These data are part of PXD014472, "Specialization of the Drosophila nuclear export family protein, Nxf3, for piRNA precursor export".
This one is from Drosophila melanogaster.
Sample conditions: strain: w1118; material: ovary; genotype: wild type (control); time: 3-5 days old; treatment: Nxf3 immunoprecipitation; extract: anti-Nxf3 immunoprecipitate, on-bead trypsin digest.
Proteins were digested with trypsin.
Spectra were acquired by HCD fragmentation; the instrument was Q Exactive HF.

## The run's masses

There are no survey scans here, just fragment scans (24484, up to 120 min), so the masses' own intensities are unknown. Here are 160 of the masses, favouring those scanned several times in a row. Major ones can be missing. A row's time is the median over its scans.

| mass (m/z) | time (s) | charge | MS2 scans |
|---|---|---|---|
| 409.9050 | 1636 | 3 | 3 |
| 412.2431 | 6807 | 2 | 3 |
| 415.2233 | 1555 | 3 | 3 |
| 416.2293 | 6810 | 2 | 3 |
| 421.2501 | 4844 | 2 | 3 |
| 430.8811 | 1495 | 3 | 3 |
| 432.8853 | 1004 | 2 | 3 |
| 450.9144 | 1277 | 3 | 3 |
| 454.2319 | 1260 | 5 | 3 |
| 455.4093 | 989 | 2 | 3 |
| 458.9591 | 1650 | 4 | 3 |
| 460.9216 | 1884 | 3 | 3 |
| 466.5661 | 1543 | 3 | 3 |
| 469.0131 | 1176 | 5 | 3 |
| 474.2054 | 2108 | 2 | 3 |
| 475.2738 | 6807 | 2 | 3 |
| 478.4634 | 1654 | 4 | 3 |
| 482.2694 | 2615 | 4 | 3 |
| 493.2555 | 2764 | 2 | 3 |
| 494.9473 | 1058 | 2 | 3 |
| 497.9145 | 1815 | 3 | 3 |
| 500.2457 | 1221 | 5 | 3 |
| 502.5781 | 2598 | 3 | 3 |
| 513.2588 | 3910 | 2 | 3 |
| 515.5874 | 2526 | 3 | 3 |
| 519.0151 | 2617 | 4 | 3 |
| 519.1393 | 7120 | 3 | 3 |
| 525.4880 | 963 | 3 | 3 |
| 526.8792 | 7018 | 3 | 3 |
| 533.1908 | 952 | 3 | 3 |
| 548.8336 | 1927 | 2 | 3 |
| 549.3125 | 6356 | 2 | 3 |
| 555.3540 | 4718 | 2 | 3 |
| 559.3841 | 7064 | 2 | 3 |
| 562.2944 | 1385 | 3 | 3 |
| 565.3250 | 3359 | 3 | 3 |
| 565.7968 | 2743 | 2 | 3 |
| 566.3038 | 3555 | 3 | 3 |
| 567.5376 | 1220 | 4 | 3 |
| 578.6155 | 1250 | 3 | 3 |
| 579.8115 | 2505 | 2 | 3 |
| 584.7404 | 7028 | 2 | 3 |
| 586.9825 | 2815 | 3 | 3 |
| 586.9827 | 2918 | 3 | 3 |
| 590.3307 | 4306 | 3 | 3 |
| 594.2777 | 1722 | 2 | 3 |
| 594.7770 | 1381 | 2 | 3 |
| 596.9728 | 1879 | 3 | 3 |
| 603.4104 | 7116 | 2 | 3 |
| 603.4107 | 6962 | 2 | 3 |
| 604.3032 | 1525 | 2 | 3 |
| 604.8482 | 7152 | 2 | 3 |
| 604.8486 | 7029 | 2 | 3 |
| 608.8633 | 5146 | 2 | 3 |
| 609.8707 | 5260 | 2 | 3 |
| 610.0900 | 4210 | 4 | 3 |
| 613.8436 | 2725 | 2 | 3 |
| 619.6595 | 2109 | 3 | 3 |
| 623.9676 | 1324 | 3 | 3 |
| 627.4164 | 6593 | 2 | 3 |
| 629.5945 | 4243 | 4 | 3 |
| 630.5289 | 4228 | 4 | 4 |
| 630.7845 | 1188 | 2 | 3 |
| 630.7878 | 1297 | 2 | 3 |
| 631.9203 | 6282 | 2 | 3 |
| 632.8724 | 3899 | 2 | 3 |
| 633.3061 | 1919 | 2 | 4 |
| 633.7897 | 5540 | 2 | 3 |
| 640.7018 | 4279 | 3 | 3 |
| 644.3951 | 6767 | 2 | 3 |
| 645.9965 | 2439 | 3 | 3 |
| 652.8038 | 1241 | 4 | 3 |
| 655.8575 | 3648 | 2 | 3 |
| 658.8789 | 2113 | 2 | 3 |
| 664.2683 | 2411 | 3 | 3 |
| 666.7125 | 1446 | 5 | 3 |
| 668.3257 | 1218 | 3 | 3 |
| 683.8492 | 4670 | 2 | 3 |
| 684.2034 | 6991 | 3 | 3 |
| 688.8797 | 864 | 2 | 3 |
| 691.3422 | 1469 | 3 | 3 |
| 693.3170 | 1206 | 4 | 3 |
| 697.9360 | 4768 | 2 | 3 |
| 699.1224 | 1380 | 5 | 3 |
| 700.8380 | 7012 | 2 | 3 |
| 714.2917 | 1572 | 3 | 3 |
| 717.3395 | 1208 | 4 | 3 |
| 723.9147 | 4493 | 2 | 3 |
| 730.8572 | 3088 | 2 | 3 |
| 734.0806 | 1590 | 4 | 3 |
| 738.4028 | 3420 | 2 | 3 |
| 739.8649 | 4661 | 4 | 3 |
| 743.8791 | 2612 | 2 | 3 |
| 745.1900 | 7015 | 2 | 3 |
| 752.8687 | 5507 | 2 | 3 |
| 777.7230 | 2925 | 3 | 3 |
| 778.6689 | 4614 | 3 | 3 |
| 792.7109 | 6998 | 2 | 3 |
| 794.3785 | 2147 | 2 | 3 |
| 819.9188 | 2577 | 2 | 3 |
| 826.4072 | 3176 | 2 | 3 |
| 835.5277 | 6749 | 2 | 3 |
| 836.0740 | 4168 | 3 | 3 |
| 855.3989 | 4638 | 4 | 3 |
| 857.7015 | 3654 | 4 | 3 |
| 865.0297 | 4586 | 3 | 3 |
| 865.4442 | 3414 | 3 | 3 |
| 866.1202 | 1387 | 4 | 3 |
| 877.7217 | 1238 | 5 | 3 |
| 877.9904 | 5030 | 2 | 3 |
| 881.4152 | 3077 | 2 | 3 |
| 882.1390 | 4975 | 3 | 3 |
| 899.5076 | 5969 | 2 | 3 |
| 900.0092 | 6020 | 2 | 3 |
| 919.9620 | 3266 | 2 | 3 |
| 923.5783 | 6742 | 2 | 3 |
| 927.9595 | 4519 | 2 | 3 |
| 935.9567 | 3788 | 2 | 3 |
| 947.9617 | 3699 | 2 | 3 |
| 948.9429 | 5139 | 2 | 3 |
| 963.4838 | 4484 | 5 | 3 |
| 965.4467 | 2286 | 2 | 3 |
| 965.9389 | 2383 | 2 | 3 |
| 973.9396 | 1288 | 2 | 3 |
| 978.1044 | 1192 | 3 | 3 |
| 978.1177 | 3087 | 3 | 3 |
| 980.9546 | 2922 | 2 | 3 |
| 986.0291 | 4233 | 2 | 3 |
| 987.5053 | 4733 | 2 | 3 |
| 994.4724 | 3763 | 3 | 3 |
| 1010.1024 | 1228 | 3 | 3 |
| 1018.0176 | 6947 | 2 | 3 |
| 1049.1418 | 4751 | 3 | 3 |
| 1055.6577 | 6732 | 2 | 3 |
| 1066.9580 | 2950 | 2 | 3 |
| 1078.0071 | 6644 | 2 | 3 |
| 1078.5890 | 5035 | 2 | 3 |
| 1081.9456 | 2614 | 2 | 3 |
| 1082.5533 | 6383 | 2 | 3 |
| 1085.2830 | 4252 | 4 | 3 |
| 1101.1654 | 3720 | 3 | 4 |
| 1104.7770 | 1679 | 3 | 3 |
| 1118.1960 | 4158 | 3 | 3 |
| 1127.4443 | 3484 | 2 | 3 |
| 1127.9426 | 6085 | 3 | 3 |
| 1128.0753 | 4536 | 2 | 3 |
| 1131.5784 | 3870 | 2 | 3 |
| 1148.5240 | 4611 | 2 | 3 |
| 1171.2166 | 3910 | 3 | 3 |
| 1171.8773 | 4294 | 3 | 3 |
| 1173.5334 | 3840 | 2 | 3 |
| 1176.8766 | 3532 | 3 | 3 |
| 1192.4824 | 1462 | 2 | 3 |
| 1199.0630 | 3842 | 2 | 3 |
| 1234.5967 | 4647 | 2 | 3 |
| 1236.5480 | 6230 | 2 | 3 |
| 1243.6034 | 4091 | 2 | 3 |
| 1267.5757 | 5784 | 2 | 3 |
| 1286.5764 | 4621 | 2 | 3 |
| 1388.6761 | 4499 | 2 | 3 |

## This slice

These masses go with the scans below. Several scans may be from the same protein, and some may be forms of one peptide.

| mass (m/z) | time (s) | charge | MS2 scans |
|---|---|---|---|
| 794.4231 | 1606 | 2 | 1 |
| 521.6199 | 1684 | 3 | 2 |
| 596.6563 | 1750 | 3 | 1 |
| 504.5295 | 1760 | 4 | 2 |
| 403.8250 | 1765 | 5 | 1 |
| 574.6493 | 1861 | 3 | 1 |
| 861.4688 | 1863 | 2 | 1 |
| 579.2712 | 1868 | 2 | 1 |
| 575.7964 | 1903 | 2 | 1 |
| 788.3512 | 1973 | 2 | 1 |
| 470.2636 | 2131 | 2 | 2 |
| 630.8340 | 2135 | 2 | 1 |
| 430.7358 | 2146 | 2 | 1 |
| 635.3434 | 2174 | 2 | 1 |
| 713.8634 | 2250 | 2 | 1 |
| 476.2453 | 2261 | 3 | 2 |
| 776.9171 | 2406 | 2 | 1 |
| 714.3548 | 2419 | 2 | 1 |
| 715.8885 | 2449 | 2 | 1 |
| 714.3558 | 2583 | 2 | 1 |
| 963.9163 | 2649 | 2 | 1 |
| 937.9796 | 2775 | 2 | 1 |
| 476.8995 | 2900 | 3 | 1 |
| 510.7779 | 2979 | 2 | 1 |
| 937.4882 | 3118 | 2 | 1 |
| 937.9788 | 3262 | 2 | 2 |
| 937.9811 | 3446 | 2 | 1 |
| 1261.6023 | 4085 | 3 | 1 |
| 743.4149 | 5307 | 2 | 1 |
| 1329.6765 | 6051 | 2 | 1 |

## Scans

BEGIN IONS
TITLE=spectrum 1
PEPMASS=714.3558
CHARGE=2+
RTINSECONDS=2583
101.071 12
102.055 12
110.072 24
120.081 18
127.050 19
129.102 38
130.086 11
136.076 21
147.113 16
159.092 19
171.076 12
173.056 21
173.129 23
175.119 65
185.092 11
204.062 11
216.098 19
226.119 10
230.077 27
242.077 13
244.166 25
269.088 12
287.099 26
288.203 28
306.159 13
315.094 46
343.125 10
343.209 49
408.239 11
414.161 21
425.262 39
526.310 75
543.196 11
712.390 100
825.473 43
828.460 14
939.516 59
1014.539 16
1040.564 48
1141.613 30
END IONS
Top hit: GN[Deamidated]NTTNLWTHLR, 95%
From: Boundary element associated factor (BEAF-32, Q94513)
Peak annotations: 110.072 is immonium H, 159.092 is immonium W, 173.056 is b2, 175.119 is y1, 216.098 is internal NT, 230.077 is internal N[Deamidated]N, 269.088 is b3-H2O, 287.099 is b3, 288.203 is y2, 408.239 is y3-NH3, 425.262 is y3, 526.310 is y4, 712.390 is y5, 825.473 is y6, 939.516 is y7, 1040.564 is y8, 1141.613 is y9

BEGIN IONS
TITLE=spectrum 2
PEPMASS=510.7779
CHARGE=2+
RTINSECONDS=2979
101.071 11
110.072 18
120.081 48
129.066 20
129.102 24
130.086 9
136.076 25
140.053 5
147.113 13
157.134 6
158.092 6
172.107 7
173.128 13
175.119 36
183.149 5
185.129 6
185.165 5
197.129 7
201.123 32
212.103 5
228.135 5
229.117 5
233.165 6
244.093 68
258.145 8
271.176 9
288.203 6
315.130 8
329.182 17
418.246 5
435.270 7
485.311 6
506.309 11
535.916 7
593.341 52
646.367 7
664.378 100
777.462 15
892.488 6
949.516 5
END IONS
Top hit: AGDIASAFLR, 99%
From: a variant or close relative of ER membrane protein complex subunit 1 (EMC1, Q9VHY6)
Peak annotations: 101.071 is a2, 120.081 is immonium F, 129.066 is b2, 157.134 is internal IA-CO, 158.092 is y1-NH3, 175.119 is y1, 185.129 is internal IA, 201.123 is internal DI-CO, 229.117 is internal DI, 244.093 is b3, 271.176 is y2-NH3, 288.203 is y2, 418.246 is y3-NH3, 435.270 is y3, 506.309 is y4, 593.341 is y5, 646.367 is y6-H2O, 664.378 is y6, 777.462 is y7, 892.488 is y8, 949.516 is y9

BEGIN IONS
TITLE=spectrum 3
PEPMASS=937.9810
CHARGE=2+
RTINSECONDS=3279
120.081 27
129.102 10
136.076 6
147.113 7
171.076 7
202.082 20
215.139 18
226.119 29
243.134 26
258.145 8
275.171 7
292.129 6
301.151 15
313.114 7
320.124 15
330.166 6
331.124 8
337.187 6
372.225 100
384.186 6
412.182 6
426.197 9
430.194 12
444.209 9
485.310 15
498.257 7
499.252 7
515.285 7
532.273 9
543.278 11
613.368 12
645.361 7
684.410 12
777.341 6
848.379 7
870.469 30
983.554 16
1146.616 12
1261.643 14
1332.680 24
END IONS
Top hit: IESNVAN[Deamidated]YLGEAGALPQK, 99%
From: Boundary element associated factor (BEAF-32, Q94513)
Peak annotations: 129.102 is y1-H2O, 136.076 is immonium Y, 147.113 is y1, 202.082 is internal SN, 215.139 is a2, 226.119 is internal PQ, 243.134 is b2, 258.145 is y2-NH3, 275.171 is y2, 301.151 is internal SNV, 313.114 is internal ESN-H2O, 330.166 is b3, 331.124 is internal ESN, 372.225 is y3, 426.197 is b4-H2O, 430.194 is internal ESNV, 444.209 is b4, 485.310 is y4, 515.285 is a5, 543.278 is b5, 613.368 is y6, 684.410 is y7, 870.469 is y9, 983.554 is y10, 1146.616 is y11, 1261.643 is y12, 1332.680 is y13

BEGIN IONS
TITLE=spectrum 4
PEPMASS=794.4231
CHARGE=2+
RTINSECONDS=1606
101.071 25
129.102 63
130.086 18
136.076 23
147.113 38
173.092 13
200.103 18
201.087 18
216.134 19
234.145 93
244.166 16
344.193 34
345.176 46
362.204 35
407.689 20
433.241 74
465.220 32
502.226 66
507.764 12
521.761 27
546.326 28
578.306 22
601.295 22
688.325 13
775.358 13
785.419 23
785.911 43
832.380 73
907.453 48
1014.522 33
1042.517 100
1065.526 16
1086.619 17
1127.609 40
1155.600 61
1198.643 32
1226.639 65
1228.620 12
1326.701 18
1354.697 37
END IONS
Top hit: RTEDVSSGPLLAQSK, 99%
From: Lamin-B receptor (LBR, Q8MLV1)
Peak annotations: 101.071 is immonium Q, 129.102 is y1-H2O, 130.086 is y1-NH3, 147.113 is y1, 200.103 is internal AQ, 216.134 is y2-H2O, 234.145 is y2, 344.193 is y3-H2O, 345.176 is y3-NH3, 362.204 is y3, 407.689 is b8-H2O++, 433.241 is y4, 465.220 is b9++, 502.226 is b4, 521.761 is b10++, 546.326 is y5, 578.306 is b11++, 601.295 is b5, 688.325 is b6, 775.358 is b7, 785.419 is precursor-H2O++, 785.911 is precursor-NH3++, 832.380 is b8, 1014.522 is a10, 1042.517 is b10, 1086.619 is y11, 1127.609 is a11, 1155.600 is b11, 1198.643 is a12, 1226.639 is b12, 1326.701 is a13, 1354.697 is b13

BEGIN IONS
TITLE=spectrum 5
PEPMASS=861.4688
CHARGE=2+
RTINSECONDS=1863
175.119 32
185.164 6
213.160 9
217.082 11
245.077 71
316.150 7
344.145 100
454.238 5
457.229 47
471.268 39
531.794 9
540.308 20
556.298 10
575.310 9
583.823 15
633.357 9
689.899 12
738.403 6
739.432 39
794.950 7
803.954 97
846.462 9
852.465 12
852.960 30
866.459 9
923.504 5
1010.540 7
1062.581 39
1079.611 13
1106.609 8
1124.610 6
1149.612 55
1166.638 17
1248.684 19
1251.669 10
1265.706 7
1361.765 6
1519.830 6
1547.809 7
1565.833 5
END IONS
Top hit: DEVLVSPVQQRPQAR, 99%
From: Boundary element associated factor (BEAF-32, Q94513)
Peak annotations: 175.119 is y1, 185.164 is internal VL-CO, 213.160 is internal VL, 217.082 is a2, 245.077 is b2, 316.150 is a3, 344.145 is b3, 454.238 is y4-NH3, 457.229 is b4, 471.268 is y4, 531.794 is y9-NH3++, 540.308 is y9++, 556.298 is b5, 575.310 is y10-NH3++, 583.823 is y10++, 633.357 is y11++, 689.899 is y12++, 738.403 is y6-NH3, 739.432 is y13++, 794.950 is y14-H2O++, 803.954 is y14++, 852.465 is precursor-H2O++, 852.960 is precursor-NH3++, 866.459 is y7-NH3, 1062.581 is y9-NH3, 1079.611 is y9, 1149.612 is y10-NH3, 1166.638 is y10, 1248.684 is y11-NH3, 1251.669 is b11, 1265.706 is y11, 1361.765 is y12-NH3, 1519.830 is a14, 1547.809 is b14

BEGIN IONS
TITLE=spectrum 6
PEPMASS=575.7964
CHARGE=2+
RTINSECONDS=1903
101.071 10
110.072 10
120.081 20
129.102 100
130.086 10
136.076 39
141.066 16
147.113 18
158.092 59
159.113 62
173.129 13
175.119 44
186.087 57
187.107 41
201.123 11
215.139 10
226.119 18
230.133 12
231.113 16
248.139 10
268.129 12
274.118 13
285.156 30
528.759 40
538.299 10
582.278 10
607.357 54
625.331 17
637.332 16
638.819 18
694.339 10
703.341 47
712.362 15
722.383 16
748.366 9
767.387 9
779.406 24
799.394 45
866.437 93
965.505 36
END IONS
Top hit: NAVSGN[Deamidated]GVLYR, 99%
From: ER membrane protein complex subunit 1 (EMC1, Q9VHY6)
Peak annotations: 136.076 is immonium Y, 158.092 is a2, 159.113 is internal VS-CO, 175.119 is y1, 186.087 is b2, 187.107 is internal VS, 268.129 is b3-NH3, 285.156 is b3, 607.357 is y5, 722.383 is y6, 779.406 is y7, 866.437 is y8, 965.505 is y9

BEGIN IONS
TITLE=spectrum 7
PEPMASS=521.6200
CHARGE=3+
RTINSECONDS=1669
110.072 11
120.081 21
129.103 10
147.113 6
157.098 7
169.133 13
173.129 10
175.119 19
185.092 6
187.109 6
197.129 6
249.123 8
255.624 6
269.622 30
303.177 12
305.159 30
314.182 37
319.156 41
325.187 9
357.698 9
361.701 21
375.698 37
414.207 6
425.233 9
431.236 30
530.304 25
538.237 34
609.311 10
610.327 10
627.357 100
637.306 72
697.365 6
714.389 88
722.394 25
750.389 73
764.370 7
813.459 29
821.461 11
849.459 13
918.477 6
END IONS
Top hit: HRDEVLVSPVQQR, 99%
From: Boundary element associated factor (BEAF-32, Q94513)
Peak annotations: 110.072 is immonium H, 157.098 is internal SP-CO, 169.133 is internal PV-CO, 175.119 is y1, 185.092 is internal SP, 187.109 is internal VS, 197.129 is internal PV, 269.622 is b4++, 303.177 is y2, 314.182 is y5++, 319.156 is b5++, 325.187 is internal PVQ, 357.698 is y6++, 375.698 is b6++, 414.207 is y3-NH3, 425.233 is b7++, 431.236 is y3, 530.304 is y4, 538.237 is b4, 609.311 is a5, 610.327 is y5-NH3, 627.357 is y5, 637.306 is b5, 697.365 is y6-NH3, 714.389 is y6, 722.394 is a6, 750.389 is b6, 813.459 is y7, 821.461 is a7, 849.459 is b7, 918.477 is b8-H2O

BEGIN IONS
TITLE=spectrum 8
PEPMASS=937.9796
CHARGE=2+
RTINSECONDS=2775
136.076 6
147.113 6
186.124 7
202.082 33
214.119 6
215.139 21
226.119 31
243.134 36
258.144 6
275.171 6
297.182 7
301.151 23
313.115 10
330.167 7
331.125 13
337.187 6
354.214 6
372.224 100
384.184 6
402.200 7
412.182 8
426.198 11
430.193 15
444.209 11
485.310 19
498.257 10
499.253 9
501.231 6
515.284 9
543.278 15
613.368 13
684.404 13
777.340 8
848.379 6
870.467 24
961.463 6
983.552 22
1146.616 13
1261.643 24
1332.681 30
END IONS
Same precursor as scan 3, but 8 min earlier. Recurring here: that scan's y4, y6, y7, y9, y10, y11, y12 and y13.
Top hit: IESNVAN[Deamidated]YLGEAGALPQK, 99%
From: Boundary element associated factor (BEAF-32, Q94513)
Peak annotations: 136.076 is immonium Y, 147.113 is y1, 186.124 is internal NV-CO, 202.082 is internal SN, 214.119 is internal NV, 215.139 is a2, 226.119 is internal PQ, 243.134 is b2, 258.144 is y2-NH3, 275.171 is y2, 301.151 is internal SNV, 313.115 is internal ESN-H2O, 330.167 is b3, 331.125 is internal ESN, 354.214 is y3-H2O, 372.224 is y3, 426.198 is b4-H2O, 430.193 is internal ESNV, 444.209 is b4, 485.310 is y4, 515.284 is a5, 543.278 is b5, 613.368 is y6, 684.404 is y7, 870.467 is y9, 983.552 is y10, 1146.616 is y11, 1261.643 is y12, 1332.681 is y13

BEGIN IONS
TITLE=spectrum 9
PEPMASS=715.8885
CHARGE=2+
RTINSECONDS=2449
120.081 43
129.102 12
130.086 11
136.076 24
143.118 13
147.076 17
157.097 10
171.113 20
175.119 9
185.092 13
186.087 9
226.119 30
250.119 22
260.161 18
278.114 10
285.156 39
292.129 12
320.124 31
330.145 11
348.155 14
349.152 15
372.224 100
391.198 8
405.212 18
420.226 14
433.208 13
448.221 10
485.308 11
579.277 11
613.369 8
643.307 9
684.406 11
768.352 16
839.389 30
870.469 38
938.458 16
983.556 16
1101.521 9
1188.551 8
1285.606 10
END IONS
Relative to scan 8, the neutral mass is about 444.18 Da lighter. The peaks in common include that scan's y3, y4, y6, y7, y9 and y10.
Top hit: VANYLGEAGALPQK, 99%
From: Boundary element associated factor (BEAF-32, Q94513)
Peak annotations: 129.102 is y1-H2O, 130.086 is y1-NH3, 136.076 is immonium Y, 143.118 is a2, 171.113 is b2, 186.087 is internal AN, 226.119 is internal PQ, 250.119 is internal NY-CO, 278.114 is internal NY, 285.156 is b3, 349.152 is internal ANY, 372.224 is y3, 391.198 is internal NYL, 420.226 is a4, 448.221 is b4, 485.308 is y4, 613.369 is y6, 684.406 is y7, 870.469 is y9, 983.556 is y10

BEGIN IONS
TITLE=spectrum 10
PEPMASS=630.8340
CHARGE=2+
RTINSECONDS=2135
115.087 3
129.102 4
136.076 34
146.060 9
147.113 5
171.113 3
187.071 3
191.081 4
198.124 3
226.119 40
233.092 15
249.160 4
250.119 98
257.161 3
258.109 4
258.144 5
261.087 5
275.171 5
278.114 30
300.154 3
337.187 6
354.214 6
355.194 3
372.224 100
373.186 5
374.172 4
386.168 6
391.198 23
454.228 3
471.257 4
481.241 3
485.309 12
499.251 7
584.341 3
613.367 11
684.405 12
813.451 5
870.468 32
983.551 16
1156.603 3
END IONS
Against scan 9, this peptide measures about 170.11 Da lighter. Recurring here: that scan's y3, y4, y6, y7, y9 and y10. Shifted by that mass: scan 9's b4 to 278.114 (b2 here).
Top hit: NYLGEAGALPQK, 99%
From: Boundary element associated factor (BEAF-32, Q94513)
Peak annotations: 129.102 is y1-H2O, 136.076 is immonium Y, 147.113 is y1, 171.113 is internal LG, 187.071 is internal GE, 198.124 is internal PQ-CO, 226.119 is internal PQ, 250.119 is a2, 257.161 is y2-H2O, 258.109 is internal GEA, 258.144 is y2-NH3, 261.087 is b2-NH3, 275.171 is y2, 278.114 is b2, 300.154 is internal LGE, 354.214 is y3-H2O, 355.194 is y3-NH3, 372.224 is y3, 373.186 is b3-H2O, 374.172 is b3-NH3, 391.198 is b3, 485.309 is y4, 613.367 is y6, 684.405 is y7, 813.451 is y8, 870.468 is y9, 983.551 is y10

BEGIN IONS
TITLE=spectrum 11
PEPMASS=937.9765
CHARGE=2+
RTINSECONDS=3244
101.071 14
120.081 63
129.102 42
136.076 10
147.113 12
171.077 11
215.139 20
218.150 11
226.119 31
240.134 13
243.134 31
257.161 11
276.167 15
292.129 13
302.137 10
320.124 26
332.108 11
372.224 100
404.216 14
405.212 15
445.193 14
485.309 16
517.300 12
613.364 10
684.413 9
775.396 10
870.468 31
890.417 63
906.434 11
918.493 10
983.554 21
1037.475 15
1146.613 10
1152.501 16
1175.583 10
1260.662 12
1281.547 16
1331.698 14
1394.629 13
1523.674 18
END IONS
Same precursor as scan 8, but 8 min later. A modification may sit on another residue here, which would move the fragments between the two sites. Recurring here: that scan's b2, y1, y3, y4, y6, y9, y10 and y11.
Top hit: IESN[Deamidated]VANYLGEAGALPQK, 98%
From: Boundary element associated factor (BEAF-32, Q94513)
Peak annotations: 101.071 is immonium Q, 129.102 is y1-H2O, 136.076 is immonium Y, 147.113 is y1, 215.139 is a2, 243.134 is b2, 257.161 is y2-H2O, 302.137 is internal SN[Deamidated]V, 332.108 is internal ESN[Deamidated], 372.224 is y3, 445.193 is b4, 485.309 is y4, 613.364 is y6, 870.468 is y9, 983.554 is y10, 1146.613 is y11, 1260.662 is y12, 1331.698 is y13

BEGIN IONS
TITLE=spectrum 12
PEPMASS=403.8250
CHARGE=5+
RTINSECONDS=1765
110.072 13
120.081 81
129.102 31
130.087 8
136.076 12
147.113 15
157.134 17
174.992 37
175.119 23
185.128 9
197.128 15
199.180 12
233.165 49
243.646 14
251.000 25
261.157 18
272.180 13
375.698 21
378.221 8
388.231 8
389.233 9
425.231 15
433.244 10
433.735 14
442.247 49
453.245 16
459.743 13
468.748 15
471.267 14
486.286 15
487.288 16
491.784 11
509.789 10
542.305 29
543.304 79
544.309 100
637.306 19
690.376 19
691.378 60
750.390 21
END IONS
Compared with scan 5, this peptide measures about 293.17 Da heavier. Shared peaks include that scan's y1 and y4. Moved by the same mass: that scan's b3 to 637.306 (b5 here), b4 to 750.390 (b6 here).
Top hit: HRDEVLVSPVQQRPQAR, 99%
From: Boundary element associated factor (BEAF-32, Q94513)
Peak annotations: 110.072 is immonium H, 175.119 is y1, 375.698 is b6++, 378.221 is y6++, 425.231 is b7++, 433.735 is y7-NH3++, 442.247 is y7++, 453.245 is internal PVQQ, 459.743 is b8-H2O++, 468.748 is b8++, 471.267 is y4, 491.784 is y8++, 637.306 is b5, 750.390 is b6

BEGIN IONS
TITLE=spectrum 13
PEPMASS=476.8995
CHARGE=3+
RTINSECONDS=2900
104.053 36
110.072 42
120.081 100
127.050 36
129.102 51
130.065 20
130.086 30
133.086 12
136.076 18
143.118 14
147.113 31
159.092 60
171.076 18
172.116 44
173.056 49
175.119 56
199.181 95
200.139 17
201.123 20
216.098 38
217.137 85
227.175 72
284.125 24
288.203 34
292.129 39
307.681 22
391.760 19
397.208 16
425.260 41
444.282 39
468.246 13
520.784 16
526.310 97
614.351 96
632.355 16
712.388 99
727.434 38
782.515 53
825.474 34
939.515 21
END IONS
Compared with scan 1, the neutral mass is about 0.98 Da heavier. The peaks in common include scan 1's b2, y1, y2, y3, y4, y5, y6 and y7.
Top hit: GN[Deamidated]N[Deamidated]TTNLWTHLR, 95%
From: Boundary element associated factor (BEAF-32, Q94513)
Peak annotations: 110.072 is immonium H, 159.092 is immonium W, 173.056 is b2, 175.119 is y1, 288.203 is y2, 425.260 is y3, 520.784 is y8++, 526.310 is y4, 712.388 is y5, 825.474 is y6, 939.515 is y7

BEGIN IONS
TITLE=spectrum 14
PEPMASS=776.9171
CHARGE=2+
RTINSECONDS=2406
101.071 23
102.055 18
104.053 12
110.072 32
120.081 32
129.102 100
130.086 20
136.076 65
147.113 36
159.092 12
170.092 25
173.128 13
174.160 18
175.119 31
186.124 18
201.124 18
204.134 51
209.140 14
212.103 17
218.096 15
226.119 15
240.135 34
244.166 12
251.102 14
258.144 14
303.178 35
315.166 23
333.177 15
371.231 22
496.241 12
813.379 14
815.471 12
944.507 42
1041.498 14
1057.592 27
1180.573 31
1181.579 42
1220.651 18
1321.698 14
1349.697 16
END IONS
Top hit: RTEITTIELYEGK, 99%
From: ER membrane protein complex subunit 1 (EMC1, Q9VHY6)
Peak annotations: 102.055 is immonium E, 129.102 is y1-H2O, 130.086 is y1-NH3, 136.076 is immonium Y, 147.113 is y1, 186.124 is y2-H2O, 204.134 is y2, 315.166 is y3-H2O, 333.177 is y3, 496.241 is y4, 815.471 is b7, 944.507 is b8, 1057.592 is b9, 1220.651 is b10, 1321.698 is a11, 1349.697 is b11

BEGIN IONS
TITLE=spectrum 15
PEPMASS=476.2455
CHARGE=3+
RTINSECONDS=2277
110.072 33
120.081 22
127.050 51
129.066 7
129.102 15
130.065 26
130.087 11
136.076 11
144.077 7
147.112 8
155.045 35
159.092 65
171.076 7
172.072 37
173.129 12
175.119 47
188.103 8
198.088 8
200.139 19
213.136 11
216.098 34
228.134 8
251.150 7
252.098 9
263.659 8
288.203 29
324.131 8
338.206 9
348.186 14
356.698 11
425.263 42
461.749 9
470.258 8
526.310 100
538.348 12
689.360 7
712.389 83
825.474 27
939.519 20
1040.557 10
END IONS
Compared with scan 1, the neutral mass is about 0.98 Da lighter. Recurring here: that scan's y1, y2, y3, y4, y5, y6, y7 and y8. Moved by the same mass: scan 1's b2 to 172.072.
Top hit: GNNTTNLWTHLR, 99%
From: Boundary element associated factor (BEAF-32, Q94513)
Peak annotations: 110.072 is immonium H, 144.077 is a2, 155.045 is b2-NH3, 159.092 is immonium W, 172.072 is b2, 175.119 is y1, 188.103 is internal NT-CO, 198.088 is internal NT-H2O, 200.139 is internal NL-CO, 213.136 is y3++, 216.098 is internal NT, 228.134 is internal NL, 251.150 is internal HL, 263.659 is y4++, 288.203 is y2, 348.186 is y5-NH3++, 356.698 is y5++, 425.263 is y3, 461.749 is y7-NH3++, 470.258 is y7++, 526.310 is y4, 712.389 is y5, 825.474 is y6, 939.519 is y7, 1040.557 is y8

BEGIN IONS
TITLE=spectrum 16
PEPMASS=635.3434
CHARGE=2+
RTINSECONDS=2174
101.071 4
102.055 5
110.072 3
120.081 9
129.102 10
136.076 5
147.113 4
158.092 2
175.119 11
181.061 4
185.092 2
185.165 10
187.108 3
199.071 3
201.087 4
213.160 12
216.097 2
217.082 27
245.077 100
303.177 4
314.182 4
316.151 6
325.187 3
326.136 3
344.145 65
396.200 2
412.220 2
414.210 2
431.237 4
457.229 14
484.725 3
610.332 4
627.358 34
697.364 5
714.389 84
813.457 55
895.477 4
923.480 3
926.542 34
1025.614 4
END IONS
Relative to scan 7, the neutral mass is about 293.17 Da lighter. Recurring here: scan 7's y1, y2, y3, y5, y5++, y6 and y7. Moved by the same mass: scan 7's b4 to 245.077 (b2 here), b5 to 344.145 (b3 here), b6 to 457.229 (b4 here).
Top hit: DEVLVSPVQQR, 99%
From: Boundary element associated factor (BEAF-32, Q94513)
Peak annotations: 101.071 is immonium Q, 102.055 is immonium E, 158.092 is y1-NH3, 175.119 is y1, 185.092 is internal SP, 185.165 is internal VL-CO, 187.108 is internal VS, 213.160 is internal VL, 217.082 is a2, 245.077 is b2, 303.177 is y2, 314.182 is y5++, 316.151 is a3, 325.187 is internal PVQ, 326.136 is b3-H2O, 344.145 is b3, 412.220 is internal SPVQ, 414.210 is y3-NH3, 431.237 is y3, 457.229 is b4, 610.332 is y5-NH3, 627.358 is y5, 697.364 is y6-NH3, 714.389 is y6, 813.457 is y7, 926.542 is y8, 1025.614 is y9

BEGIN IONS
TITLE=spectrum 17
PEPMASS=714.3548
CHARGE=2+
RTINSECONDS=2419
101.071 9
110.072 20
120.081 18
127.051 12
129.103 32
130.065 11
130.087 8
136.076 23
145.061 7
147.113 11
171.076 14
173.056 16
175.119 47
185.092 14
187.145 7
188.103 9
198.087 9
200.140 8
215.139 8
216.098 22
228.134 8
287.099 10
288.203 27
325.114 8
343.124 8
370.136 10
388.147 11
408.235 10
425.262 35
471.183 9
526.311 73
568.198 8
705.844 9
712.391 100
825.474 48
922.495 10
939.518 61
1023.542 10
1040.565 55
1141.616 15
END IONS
The same precursor as scan 1, but 3 min earlier. The peaks in common include that scan's y2, y3, y4, y5, y6, y7, y8 and y9.
Top hit: GN[Deamidated]NTTNLWTHLR, 95%
From: Boundary element associated factor (BEAF-32, Q94513)
Peak annotations: 110.072 is immonium H, 145.061 is a2, 173.056 is b2, 175.119 is y1, 188.103 is internal NT-CO, 198.087 is internal NT-H2O, 200.140 is internal NL-CO, 216.098 is internal NT, 228.134 is internal NL, 287.099 is b3, 288.203 is y2, 370.136 is b4-H2O, 388.147 is b4, 408.235 is y3-NH3, 425.262 is y3, 471.183 is b5-H2O, 526.311 is y4, 705.844 is precursor-NH3++, 712.391 is y5, 825.474 is y6, 922.495 is y7-NH3, 939.518 is y7, 1023.542 is y8-NH3, 1040.565 is y8, 1141.616 is y9

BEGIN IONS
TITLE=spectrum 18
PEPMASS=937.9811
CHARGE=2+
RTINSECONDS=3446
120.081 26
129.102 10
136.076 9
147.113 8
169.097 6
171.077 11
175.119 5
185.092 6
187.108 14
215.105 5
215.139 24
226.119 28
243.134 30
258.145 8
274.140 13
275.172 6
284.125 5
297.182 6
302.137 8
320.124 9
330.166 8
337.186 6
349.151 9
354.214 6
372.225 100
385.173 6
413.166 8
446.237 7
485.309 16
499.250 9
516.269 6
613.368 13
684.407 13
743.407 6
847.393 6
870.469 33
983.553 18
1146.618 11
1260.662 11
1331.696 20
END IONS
Same precursor as scan 3, but 3 min later. A modification may sit on another residue here, which would move the fragments between the two sites. Shared peaks include scan 3's y2, y3, y4, y6, y7, y9, y10 and y11.
Top hit: IESN[Deamidated]VANYLGEAGALPQK, 95%
From: Boundary element associated factor (BEAF-32, Q94513)
Peak annotations: 129.102 is y1-H2O, 136.076 is immonium Y, 147.113 is y1, 187.108 is internal N[Deamidated]V-CO, 215.105 is internal N[Deamidated]V, 215.139 is a2, 226.119 is internal PQ, 243.134 is b2, 258.145 is y2-NH3, 275.172 is y2, 284.125 is internal SN[Deamidated]V-H2O, 302.137 is internal SN[Deamidated]V, 330.166 is b3, 349.151 is internal ANY, 354.214 is y3-H2O, 372.225 is y3, 485.309 is y4, 613.368 is y6, 684.407 is y7, 870.469 is y9, 983.553 is y10, 1146.618 is y11, 1260.662 is y12, 1331.696 is y13

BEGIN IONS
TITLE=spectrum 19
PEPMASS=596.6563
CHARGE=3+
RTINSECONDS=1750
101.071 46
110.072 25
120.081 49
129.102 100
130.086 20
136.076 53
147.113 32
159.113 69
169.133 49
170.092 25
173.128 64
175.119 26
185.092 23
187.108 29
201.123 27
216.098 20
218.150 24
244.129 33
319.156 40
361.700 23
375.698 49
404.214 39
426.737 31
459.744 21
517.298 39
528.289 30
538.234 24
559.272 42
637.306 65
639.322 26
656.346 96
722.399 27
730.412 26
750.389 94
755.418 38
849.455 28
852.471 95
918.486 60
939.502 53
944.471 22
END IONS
Against scan 7, this peptide measures about 225.11 Da heavier. The peaks in common include that scan's b4, b5, b5++, b6, b6++ and b7. Moved by the same mass, divided by the ion's charge: scan 7's y2 to 528.289 (y4 here), y3 to 656.346 (y5 here), y4 to 755.418 (y6 here), y5 to 852.471 (y7 here), y5++ to 426.737 (y7++ here).
Top hit: HRDEVLVSPVQQRPQ, 99%
From: Boundary element associated factor (BEAF-32, Q94513)
Peak annotations: 101.071 is immonium Q, 110.072 is immonium H, 159.113 is internal VS-CO, 185.092 is internal SP, 187.108 is internal VS, 244.129 is y2, 319.156 is b5++, 375.698 is b6++, 426.737 is y7++, 459.744 is b8-H2O++, 528.289 is y4, 538.234 is b4, 637.306 is b5, 639.322 is y5-NH3, 656.346 is y5, 722.399 is a6, 750.389 is b6, 755.418 is y6, 849.455 is b7, 852.471 is y7, 918.486 is b8-H2O, 939.502 is y8

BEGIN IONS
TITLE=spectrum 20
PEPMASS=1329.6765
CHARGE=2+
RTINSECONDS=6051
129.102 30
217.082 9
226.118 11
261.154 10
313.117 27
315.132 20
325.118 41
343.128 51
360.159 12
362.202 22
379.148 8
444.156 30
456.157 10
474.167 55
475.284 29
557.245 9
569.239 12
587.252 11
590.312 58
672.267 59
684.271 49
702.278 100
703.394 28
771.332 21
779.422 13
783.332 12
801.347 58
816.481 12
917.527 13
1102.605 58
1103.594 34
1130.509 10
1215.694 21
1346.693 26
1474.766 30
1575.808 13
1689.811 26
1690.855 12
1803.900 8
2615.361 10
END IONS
Top hit: unidentified

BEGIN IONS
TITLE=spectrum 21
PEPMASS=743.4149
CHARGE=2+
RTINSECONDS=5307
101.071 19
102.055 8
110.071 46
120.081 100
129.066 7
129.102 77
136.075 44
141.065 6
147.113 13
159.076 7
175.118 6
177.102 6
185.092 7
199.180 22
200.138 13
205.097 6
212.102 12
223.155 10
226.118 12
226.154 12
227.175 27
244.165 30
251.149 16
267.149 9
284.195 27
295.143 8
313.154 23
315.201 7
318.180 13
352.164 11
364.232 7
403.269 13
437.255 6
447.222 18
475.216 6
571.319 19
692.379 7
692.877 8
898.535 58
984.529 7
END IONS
Top hit: [Gln->pyro-Glu]-QSYILPTIVEALR, 50%; else KDTLGALWERAPK isolated at M+1, 10%
From: ER membrane protein complex subunit 1 (EMC1, Q9VHY6), if the peptide is right
Peak annotations, taking the likeliest candidate: 101.071 is immonium Q, 102.055 is immonium E, 136.075 is immonium Y, 175.118 is y1, 447.222 is a4, 475.216 is b4, 898.535 is y8

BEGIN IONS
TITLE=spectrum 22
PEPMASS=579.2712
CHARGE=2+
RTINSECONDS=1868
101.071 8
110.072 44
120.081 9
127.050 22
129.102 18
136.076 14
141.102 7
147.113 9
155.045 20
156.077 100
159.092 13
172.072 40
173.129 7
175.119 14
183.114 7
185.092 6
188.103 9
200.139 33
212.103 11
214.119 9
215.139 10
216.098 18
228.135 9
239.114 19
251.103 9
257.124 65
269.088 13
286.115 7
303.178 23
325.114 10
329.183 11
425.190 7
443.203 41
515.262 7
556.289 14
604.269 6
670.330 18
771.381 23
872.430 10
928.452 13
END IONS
Against scan 15, the neutral mass is about 269.19 Da lighter. The peaks in common include that scan's b2. Moved by the same mass: that scan's y3 to 156.077 (y1 here), y4 to 257.124 (y2 here), y5 to 443.203 (y3 here), y6 to 556.289 (y4 here), y7 to 670.330 (y5 here).
Top hit: GNNTTNLWTH, 99%
From: Boundary element associated factor (BEAF-32, Q94513)
Peak annotations: 110.072 is immonium H, 155.045 is b2-NH3, 156.077 is y1, 159.092 is immonium W, 172.072 is b2, 188.103 is internal NT-CO, 200.139 is internal NL-CO, 216.098 is internal NT, 228.135 is internal NL, 239.114 is y2-H2O, 257.124 is y2, 269.088 is b3-NH3, 286.115 is b3, 329.183 is internal TNL, 425.190 is y3-H2O, 443.203 is y3, 515.262 is internal TNLW, 556.289 is y4, 670.330 is y5, 771.381 is y6, 872.430 is y7

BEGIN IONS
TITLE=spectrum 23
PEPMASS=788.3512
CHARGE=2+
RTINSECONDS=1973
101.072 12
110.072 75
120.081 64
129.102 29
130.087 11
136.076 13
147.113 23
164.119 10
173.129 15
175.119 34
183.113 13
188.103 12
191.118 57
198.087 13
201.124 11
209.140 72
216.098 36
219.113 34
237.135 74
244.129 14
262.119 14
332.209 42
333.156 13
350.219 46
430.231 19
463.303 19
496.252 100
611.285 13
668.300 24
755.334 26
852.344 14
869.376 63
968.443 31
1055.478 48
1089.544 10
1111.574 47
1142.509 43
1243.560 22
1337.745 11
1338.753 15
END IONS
Top hit: AFNTSSVNSGN[Deamidated]SFSR, 90%
From: Lamin-B receptor (LBR, Q8MLV1)
Peak annotations: 120.081 is immonium F, 175.119 is y1, 188.103 is internal NT-CO, 191.118 is a2, 198.087 is internal NT-H2O, 216.098 is internal NT, 219.113 is b2, 262.119 is internal FN, 333.156 is b3, 496.252 is y4, 611.285 is y5, 668.300 is y6, 755.334 is y7, 852.344 is y8-NH3, 869.376 is y8, 968.443 is y9, 1055.478 is y10, 1142.509 is y11, 1243.560 is y12

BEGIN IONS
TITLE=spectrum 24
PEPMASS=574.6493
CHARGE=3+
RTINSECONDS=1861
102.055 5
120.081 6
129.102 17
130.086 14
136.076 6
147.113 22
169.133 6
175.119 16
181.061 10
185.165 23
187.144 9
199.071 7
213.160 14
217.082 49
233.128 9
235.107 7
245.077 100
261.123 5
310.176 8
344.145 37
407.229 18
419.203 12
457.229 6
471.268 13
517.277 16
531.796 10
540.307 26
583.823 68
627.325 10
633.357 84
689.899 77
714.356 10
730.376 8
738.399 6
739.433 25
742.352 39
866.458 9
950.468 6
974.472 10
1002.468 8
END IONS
The same neutral mass as scan 5, in a different charge state and at about the same time. Recurring here: scan 5's b4, y1, y4, y9++, y10++, y11++, y12++ and y13++.
Top hit: DEVLVSPVQQRPQAR, 99%
From: Boundary element associated factor (BEAF-32, Q94513)
Peak annotations: 102.055 is immonium E, 175.119 is y1, 185.165 is internal VL-CO, 213.160 is internal VL, 217.082 is a2, 245.077 is b2, 344.145 is b3, 457.229 is b4, 471.268 is y4, 531.796 is y9-NH3++, 540.307 is y9++, 583.823 is y10++, 633.357 is y11++, 689.899 is y12++, 730.376 is b13-NH3++, 738.399 is y6-NH3, 739.433 is y13++, 866.458 is y7-NH3
Apparently also in the isolation window: DFRPPEPYK, 2+, precursor 574.79. Ions: 147.113 is y1, 310.176 is y2, 407.229 is y3, 419.203 is b3, 742.352 is b6, 1002.468 is b8

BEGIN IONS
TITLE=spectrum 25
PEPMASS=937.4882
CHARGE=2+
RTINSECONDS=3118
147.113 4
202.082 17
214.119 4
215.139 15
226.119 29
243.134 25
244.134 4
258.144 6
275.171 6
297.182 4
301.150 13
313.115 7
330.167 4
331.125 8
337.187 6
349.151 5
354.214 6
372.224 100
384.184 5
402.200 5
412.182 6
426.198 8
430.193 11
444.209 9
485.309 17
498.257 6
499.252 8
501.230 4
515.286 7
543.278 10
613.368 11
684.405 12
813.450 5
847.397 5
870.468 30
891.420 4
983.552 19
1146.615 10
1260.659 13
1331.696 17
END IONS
Compared with scan 11, this peptide measures about 0.98 Da lighter. Shared peaks include that scan's y3, y4, y6, y9, y10, y11, y12 and y13. Moved by the same mass: that scan's b4 to 444.209.
Top hit: IESNVANYLGEAGALPQK, 99%
From: Boundary element associated factor (BEAF-32, Q94513)
Peak annotations: 147.113 is y1, 202.082 is internal SN, 214.119 is internal NV, 215.139 is a2, 226.119 is internal PQ, 243.134 is b2, 258.144 is y2-NH3, 275.171 is y2, 301.150 is internal SNV, 313.115 is internal ESN-H2O, 330.167 is b3, 331.125 is internal ESN, 349.151 is internal ANY, 354.214 is y3-H2O, 372.224 is y3, 426.198 is b4-H2O, 430.193 is internal ESNV, 444.209 is b4, 485.309 is y4, 515.286 is a5, 543.278 is b5, 613.368 is y6, 684.405 is y7, 813.450 is y8, 870.468 is y9, 891.420 is b8, 983.552 is y10, 1146.615 is y11, 1260.659 is y12, 1331.696 is y13

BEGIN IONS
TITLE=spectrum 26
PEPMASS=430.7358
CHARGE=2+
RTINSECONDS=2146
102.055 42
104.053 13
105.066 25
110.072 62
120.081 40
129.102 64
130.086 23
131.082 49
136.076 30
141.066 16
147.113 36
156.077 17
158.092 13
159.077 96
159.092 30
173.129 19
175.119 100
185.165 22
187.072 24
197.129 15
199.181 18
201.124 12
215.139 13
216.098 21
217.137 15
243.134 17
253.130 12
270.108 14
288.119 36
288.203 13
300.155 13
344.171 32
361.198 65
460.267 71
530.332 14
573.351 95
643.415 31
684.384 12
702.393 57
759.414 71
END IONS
Top hit: TGELVWR, 99%
From: ER membrane protein complex subunit 1 (EMC1, Q9VHY6)
Peak annotations: 102.055 is immonium E, 131.082 is a2, 141.066 is b2-H2O, 158.092 is y1-NH3, 159.077 is b2, 159.092 is immonium W, 175.119 is y1, 187.072 is internal GE, 215.139 is internal EL-CO, 243.134 is internal EL, 270.108 is b3-H2O, 288.119 is b3, 300.155 is internal GEL, 344.171 is y2-NH3, 361.198 is y2, 460.267 is y3, 573.351 is y4, 684.384 is y5-H2O, 702.393 is y5, 759.414 is y6

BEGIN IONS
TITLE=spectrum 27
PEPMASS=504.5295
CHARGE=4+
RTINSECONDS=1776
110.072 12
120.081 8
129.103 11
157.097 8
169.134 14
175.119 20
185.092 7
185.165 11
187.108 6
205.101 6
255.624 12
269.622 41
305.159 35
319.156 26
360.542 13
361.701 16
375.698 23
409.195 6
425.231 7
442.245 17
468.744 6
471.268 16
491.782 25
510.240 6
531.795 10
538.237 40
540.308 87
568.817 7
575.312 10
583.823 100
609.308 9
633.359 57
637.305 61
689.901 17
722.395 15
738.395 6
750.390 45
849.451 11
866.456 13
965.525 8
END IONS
The same neutral mass as scan 12, at another charge and at about the same time. Shared peaks include that scan's b6, b6++, b7++, b8++, y1, y4, y7++ and y8++.
Top hit: HRDEVLVSPVQQRPQAR, 99%
From: Boundary element associated factor (BEAF-32, Q94513)
Peak annotations: 110.072 is immonium H, 157.097 is internal SP-CO, 175.119 is y1, 185.092 is internal SP, 187.108 is internal VS, 205.101 is b3++, 269.622 is b4++, 319.156 is b5++, 360.542 is y9+++, 375.698 is b6++, 409.195 is b3, 425.231 is b7++, 442.245 is y7++, 468.744 is b8++, 471.268 is y4, 491.782 is y8++, 510.240 is a4, 531.795 is y9-NH3++, 538.237 is b4, 540.308 is y9++, 575.312 is y10-NH3++, 583.823 is y10++, 609.308 is a5, 633.359 is y11++, 637.305 is b5, 689.901 is y12++, 722.395 is a6, 738.395 is y6-NH3, 750.390 is b6, 849.451 is b7, 866.456 is y7-NH3, 965.525 is y8-NH3

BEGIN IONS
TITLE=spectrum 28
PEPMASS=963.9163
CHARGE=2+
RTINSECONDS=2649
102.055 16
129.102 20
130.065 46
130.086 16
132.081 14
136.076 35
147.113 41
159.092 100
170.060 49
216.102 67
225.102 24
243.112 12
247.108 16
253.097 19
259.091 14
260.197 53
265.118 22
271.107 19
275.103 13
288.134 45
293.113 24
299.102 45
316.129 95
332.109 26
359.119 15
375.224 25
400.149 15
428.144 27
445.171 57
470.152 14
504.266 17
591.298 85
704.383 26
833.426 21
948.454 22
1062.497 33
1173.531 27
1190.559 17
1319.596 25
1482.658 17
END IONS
Top hit: WEEYEQNDEISEDIK, 99%
From: Boundary element associated factor (BEAF-32, Q94513)
Peak annotations: 102.055 is immonium E, 129.102 is y1-H2O, 130.086 is y1-NH3, 136.076 is immonium Y, 147.113 is y1, 159.092 is immonium W, 259.091 is internal EE, 260.197 is y2, 265.118 is internal EY-CO, 275.103 is internal EY-H2O, 288.134 is a2, 293.113 is internal EY, 316.129 is b2, 332.109 is internal SED, 359.119 is internal NDE, 375.224 is y3, 445.171 is b3, 504.266 is y4, 591.298 is y5, 704.383 is y6, 833.426 is y7, 948.454 is y8, 1062.497 is y9, 1173.531 is y10-NH3, 1190.559 is y10, 1319.596 is y11, 1482.658 is y12

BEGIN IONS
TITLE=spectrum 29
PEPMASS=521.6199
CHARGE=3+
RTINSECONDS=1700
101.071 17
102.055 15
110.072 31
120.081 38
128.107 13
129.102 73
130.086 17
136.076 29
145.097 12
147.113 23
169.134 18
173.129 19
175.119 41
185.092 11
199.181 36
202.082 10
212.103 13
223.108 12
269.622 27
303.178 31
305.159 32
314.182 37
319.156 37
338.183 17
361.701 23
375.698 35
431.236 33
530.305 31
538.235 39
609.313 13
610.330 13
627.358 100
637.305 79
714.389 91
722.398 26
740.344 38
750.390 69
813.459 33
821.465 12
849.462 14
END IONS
Same precursor as scan 7. Recurring here: scan 7's y1, y2, y3, y4, y5, y5++, y6 and y7.
Top hit: HRDEVLVSPVQQR, 99%
From: Boundary element associated factor (BEAF-32, Q94513)
Peak annotations: 101.071 is immonium Q, 102.055 is immonium E, 110.072 is immonium H, 175.119 is y1, 185.092 is internal SP, 269.622 is b4++, 303.178 is y2, 314.182 is y5++, 319.156 is b5++, 375.698 is b6++, 431.236 is y3, 530.305 is y4, 538.235 is b4, 609.313 is a5, 610.330 is y5-NH3, 627.358 is y5, 637.305 is b5, 714.389 is y6, 722.398 is a6, 750.390 is b6, 813.459 is y7, 821.465 is a7, 849.462 is b7

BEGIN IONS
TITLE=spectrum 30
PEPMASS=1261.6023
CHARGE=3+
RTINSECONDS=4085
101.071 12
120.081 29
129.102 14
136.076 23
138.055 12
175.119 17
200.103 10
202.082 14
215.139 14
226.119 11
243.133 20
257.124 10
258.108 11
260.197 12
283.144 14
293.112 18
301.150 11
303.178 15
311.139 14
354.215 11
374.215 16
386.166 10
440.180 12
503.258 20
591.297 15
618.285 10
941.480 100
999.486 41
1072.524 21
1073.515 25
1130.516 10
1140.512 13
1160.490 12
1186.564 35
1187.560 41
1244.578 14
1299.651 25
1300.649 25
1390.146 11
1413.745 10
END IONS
Top hit: IESNVANYLGEAGALPQKWEEYEQNDEISEDIK isolated at M+1, 55%
From: Boundary element associated factor (BEAF-32, Q94513), if the peptide is right
Peak annotations: 101.071 is immonium Q, 129.102 is y1-H2O, 136.076 is immonium Y, 215.139 is a2, 243.133 is b2, 260.197 is y2, 591.297 is y5, 1140.512 is y18++, 1244.578 is b12-NH3

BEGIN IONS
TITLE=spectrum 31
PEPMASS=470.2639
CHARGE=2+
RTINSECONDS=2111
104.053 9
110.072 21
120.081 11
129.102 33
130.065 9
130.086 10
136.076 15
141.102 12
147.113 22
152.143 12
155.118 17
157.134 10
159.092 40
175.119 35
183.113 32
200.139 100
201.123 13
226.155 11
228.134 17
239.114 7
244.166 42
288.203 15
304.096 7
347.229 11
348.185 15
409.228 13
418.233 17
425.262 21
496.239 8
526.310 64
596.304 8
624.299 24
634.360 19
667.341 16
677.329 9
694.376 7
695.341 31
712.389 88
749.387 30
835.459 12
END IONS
Against scan 15, this peptide measures about 487.20 Da lighter. Recurring here: scan 15's y1, y2, y3, y4 and y5.
Top hit: NLWTHLR, 99%
From: Boundary element associated factor (BEAF-32, Q94513)
Peak annotations: 110.072 is immonium H, 159.092 is immonium W, 175.119 is y1, 200.139 is a2, 228.134 is b2, 239.114 is internal TH, 288.203 is y2, 348.185 is y5-NH3++, 425.262 is y3, 526.310 is y4, 694.376 is y5-H2O, 712.389 is y5

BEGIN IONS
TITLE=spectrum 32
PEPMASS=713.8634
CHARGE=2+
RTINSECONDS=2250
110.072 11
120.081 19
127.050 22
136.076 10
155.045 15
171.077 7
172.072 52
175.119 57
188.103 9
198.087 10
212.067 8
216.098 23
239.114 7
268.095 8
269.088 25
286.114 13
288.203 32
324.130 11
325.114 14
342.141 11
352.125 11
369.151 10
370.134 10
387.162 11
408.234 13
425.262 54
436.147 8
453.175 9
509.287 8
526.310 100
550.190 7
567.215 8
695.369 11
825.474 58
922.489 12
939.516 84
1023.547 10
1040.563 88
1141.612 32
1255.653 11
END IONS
Same neutral mass as scan 15, at another charge and at about the same time. Shared peaks include scan 15's b2, y1, y2, y3, y4, y6, y7 and y8.
Top hit: GNNTTNLWTHLR, 99%
From: Boundary element associated factor (BEAF-32, Q94513)
Peak annotations: 110.072 is immonium H, 155.045 is b2-NH3, 172.072 is b2, 175.119 is y1, 188.103 is internal NT-CO, 198.087 is internal NT-H2O, 216.098 is internal NT, 239.114 is internal TH, 269.088 is b3-NH3, 286.114 is b3, 288.203 is y2, 369.151 is b4-H2O, 370.134 is b4-NH3, 387.162 is b4, 408.234 is y3-NH3, 425.262 is y3, 509.287 is y4-NH3, 526.310 is y4, 695.369 is y5-NH3, 825.474 is y6, 922.489 is y7-NH3, 939.516 is y7, 1023.547 is y8-NH3, 1040.563 is y8, 1141.612 is y9, 1255.653 is y10

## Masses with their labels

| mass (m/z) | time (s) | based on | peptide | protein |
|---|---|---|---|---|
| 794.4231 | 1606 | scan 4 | RTEDVSSGPLLAQSK | LBR |
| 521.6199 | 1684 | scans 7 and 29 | HRDEVLVSPVQQR | BEAF-32 |
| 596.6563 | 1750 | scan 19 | HRDEVLVSPVQQRPQ | BEAF-32 |
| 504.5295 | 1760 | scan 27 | HRDEVLVSPVQQRPQAR | BEAF-32 |
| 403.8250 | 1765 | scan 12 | HRDEVLVSPVQQRPQAR | BEAF-32 |
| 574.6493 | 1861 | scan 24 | DEVLVSPVQQRPQAR | BEAF-32 |
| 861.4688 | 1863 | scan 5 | DEVLVSPVQQRPQAR | BEAF-32 |
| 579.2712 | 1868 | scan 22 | GNNTTNLWTH | BEAF-32 |
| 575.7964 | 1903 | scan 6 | NAVSGN[Deamidated]GVLYR | EMC1 |
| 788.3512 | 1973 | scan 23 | AFNTSSVNSGN[Deamidated]SFSR | LBR |
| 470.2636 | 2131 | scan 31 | NLWTHLR | BEAF-32 |
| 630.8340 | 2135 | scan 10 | NYLGEAGALPQK | BEAF-32 |
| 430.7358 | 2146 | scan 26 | TGELVWR | EMC1 |
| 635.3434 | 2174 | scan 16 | DEVLVSPVQQR | BEAF-32 |
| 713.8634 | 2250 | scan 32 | GNNTTNLWTHLR | BEAF-32 |
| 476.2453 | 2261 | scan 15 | GNNTTNLWTHLR | BEAF-32 |
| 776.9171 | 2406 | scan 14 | RTEITTIELYEGK | EMC1 |
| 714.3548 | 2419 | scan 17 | GN[Deamidated]NTTNLWTHLR | BEAF-32 |
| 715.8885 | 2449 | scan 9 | VANYLGEAGALPQK | BEAF-32 |
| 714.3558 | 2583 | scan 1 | GN[Deamidated]NTTNLWTHLR | BEAF-32 |
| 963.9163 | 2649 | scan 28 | WEEYEQNDEISEDIK | BEAF-32 |
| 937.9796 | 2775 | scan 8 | IESNVAN[Deamidated]YLGEAGALPQK | BEAF-32 |
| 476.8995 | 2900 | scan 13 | GN[Deamidated]N[Deamidated]TTNLWTHLR | BEAF-32 |
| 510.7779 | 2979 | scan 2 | AGDIASAFLR | a variant or close relative of EMC1 |
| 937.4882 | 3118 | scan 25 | IESNVANYLGEAGALPQK | BEAF-32 |
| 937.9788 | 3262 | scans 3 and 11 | IESNVAN[Deamidated]YLGEAGALPQK | BEAF-32 |
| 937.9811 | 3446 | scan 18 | IESN[Deamidated]VANYLGEAGALPQK | BEAF-32 |
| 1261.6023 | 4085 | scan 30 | IESNVANYLGEAGALPQKWEEYEQNDEISEDIK isolated at M+1 (uncertain) | BEAF-32, if the peptide is right |
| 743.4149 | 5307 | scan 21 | [Gln->pyro-Glu]-QSYILPTIVEALR (only a guess) | EMC1, if the peptide is right |
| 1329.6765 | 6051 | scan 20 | unassigned | - |

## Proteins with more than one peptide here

- Scans 1, 3, 5, 7, 8, 9, 10, 11, 12, 13, 15, 16, 17, 18, 19, 22, 24, 25, 27, 28, 29, 31 and 32: 12 peptides of Boundary element associated factor (BEAF-32, Q94513). These scans cover residues 43-54, 57-73 and 103-135 of its 282 residues. Scan 30 may belong here too.
- Scans 2, 6, 14 and 26: 4 peptides of ER membrane protein complex subunit 1 (EMC1, Q9VHY6) or of its close relatives. Scan 21 may belong here too.
- Scans 4 and 23: 2 peptides of Lamin-B receptor (LBR, Q8MLV1). These scans cover residues 35-49 and 170-184 of its 741 residues.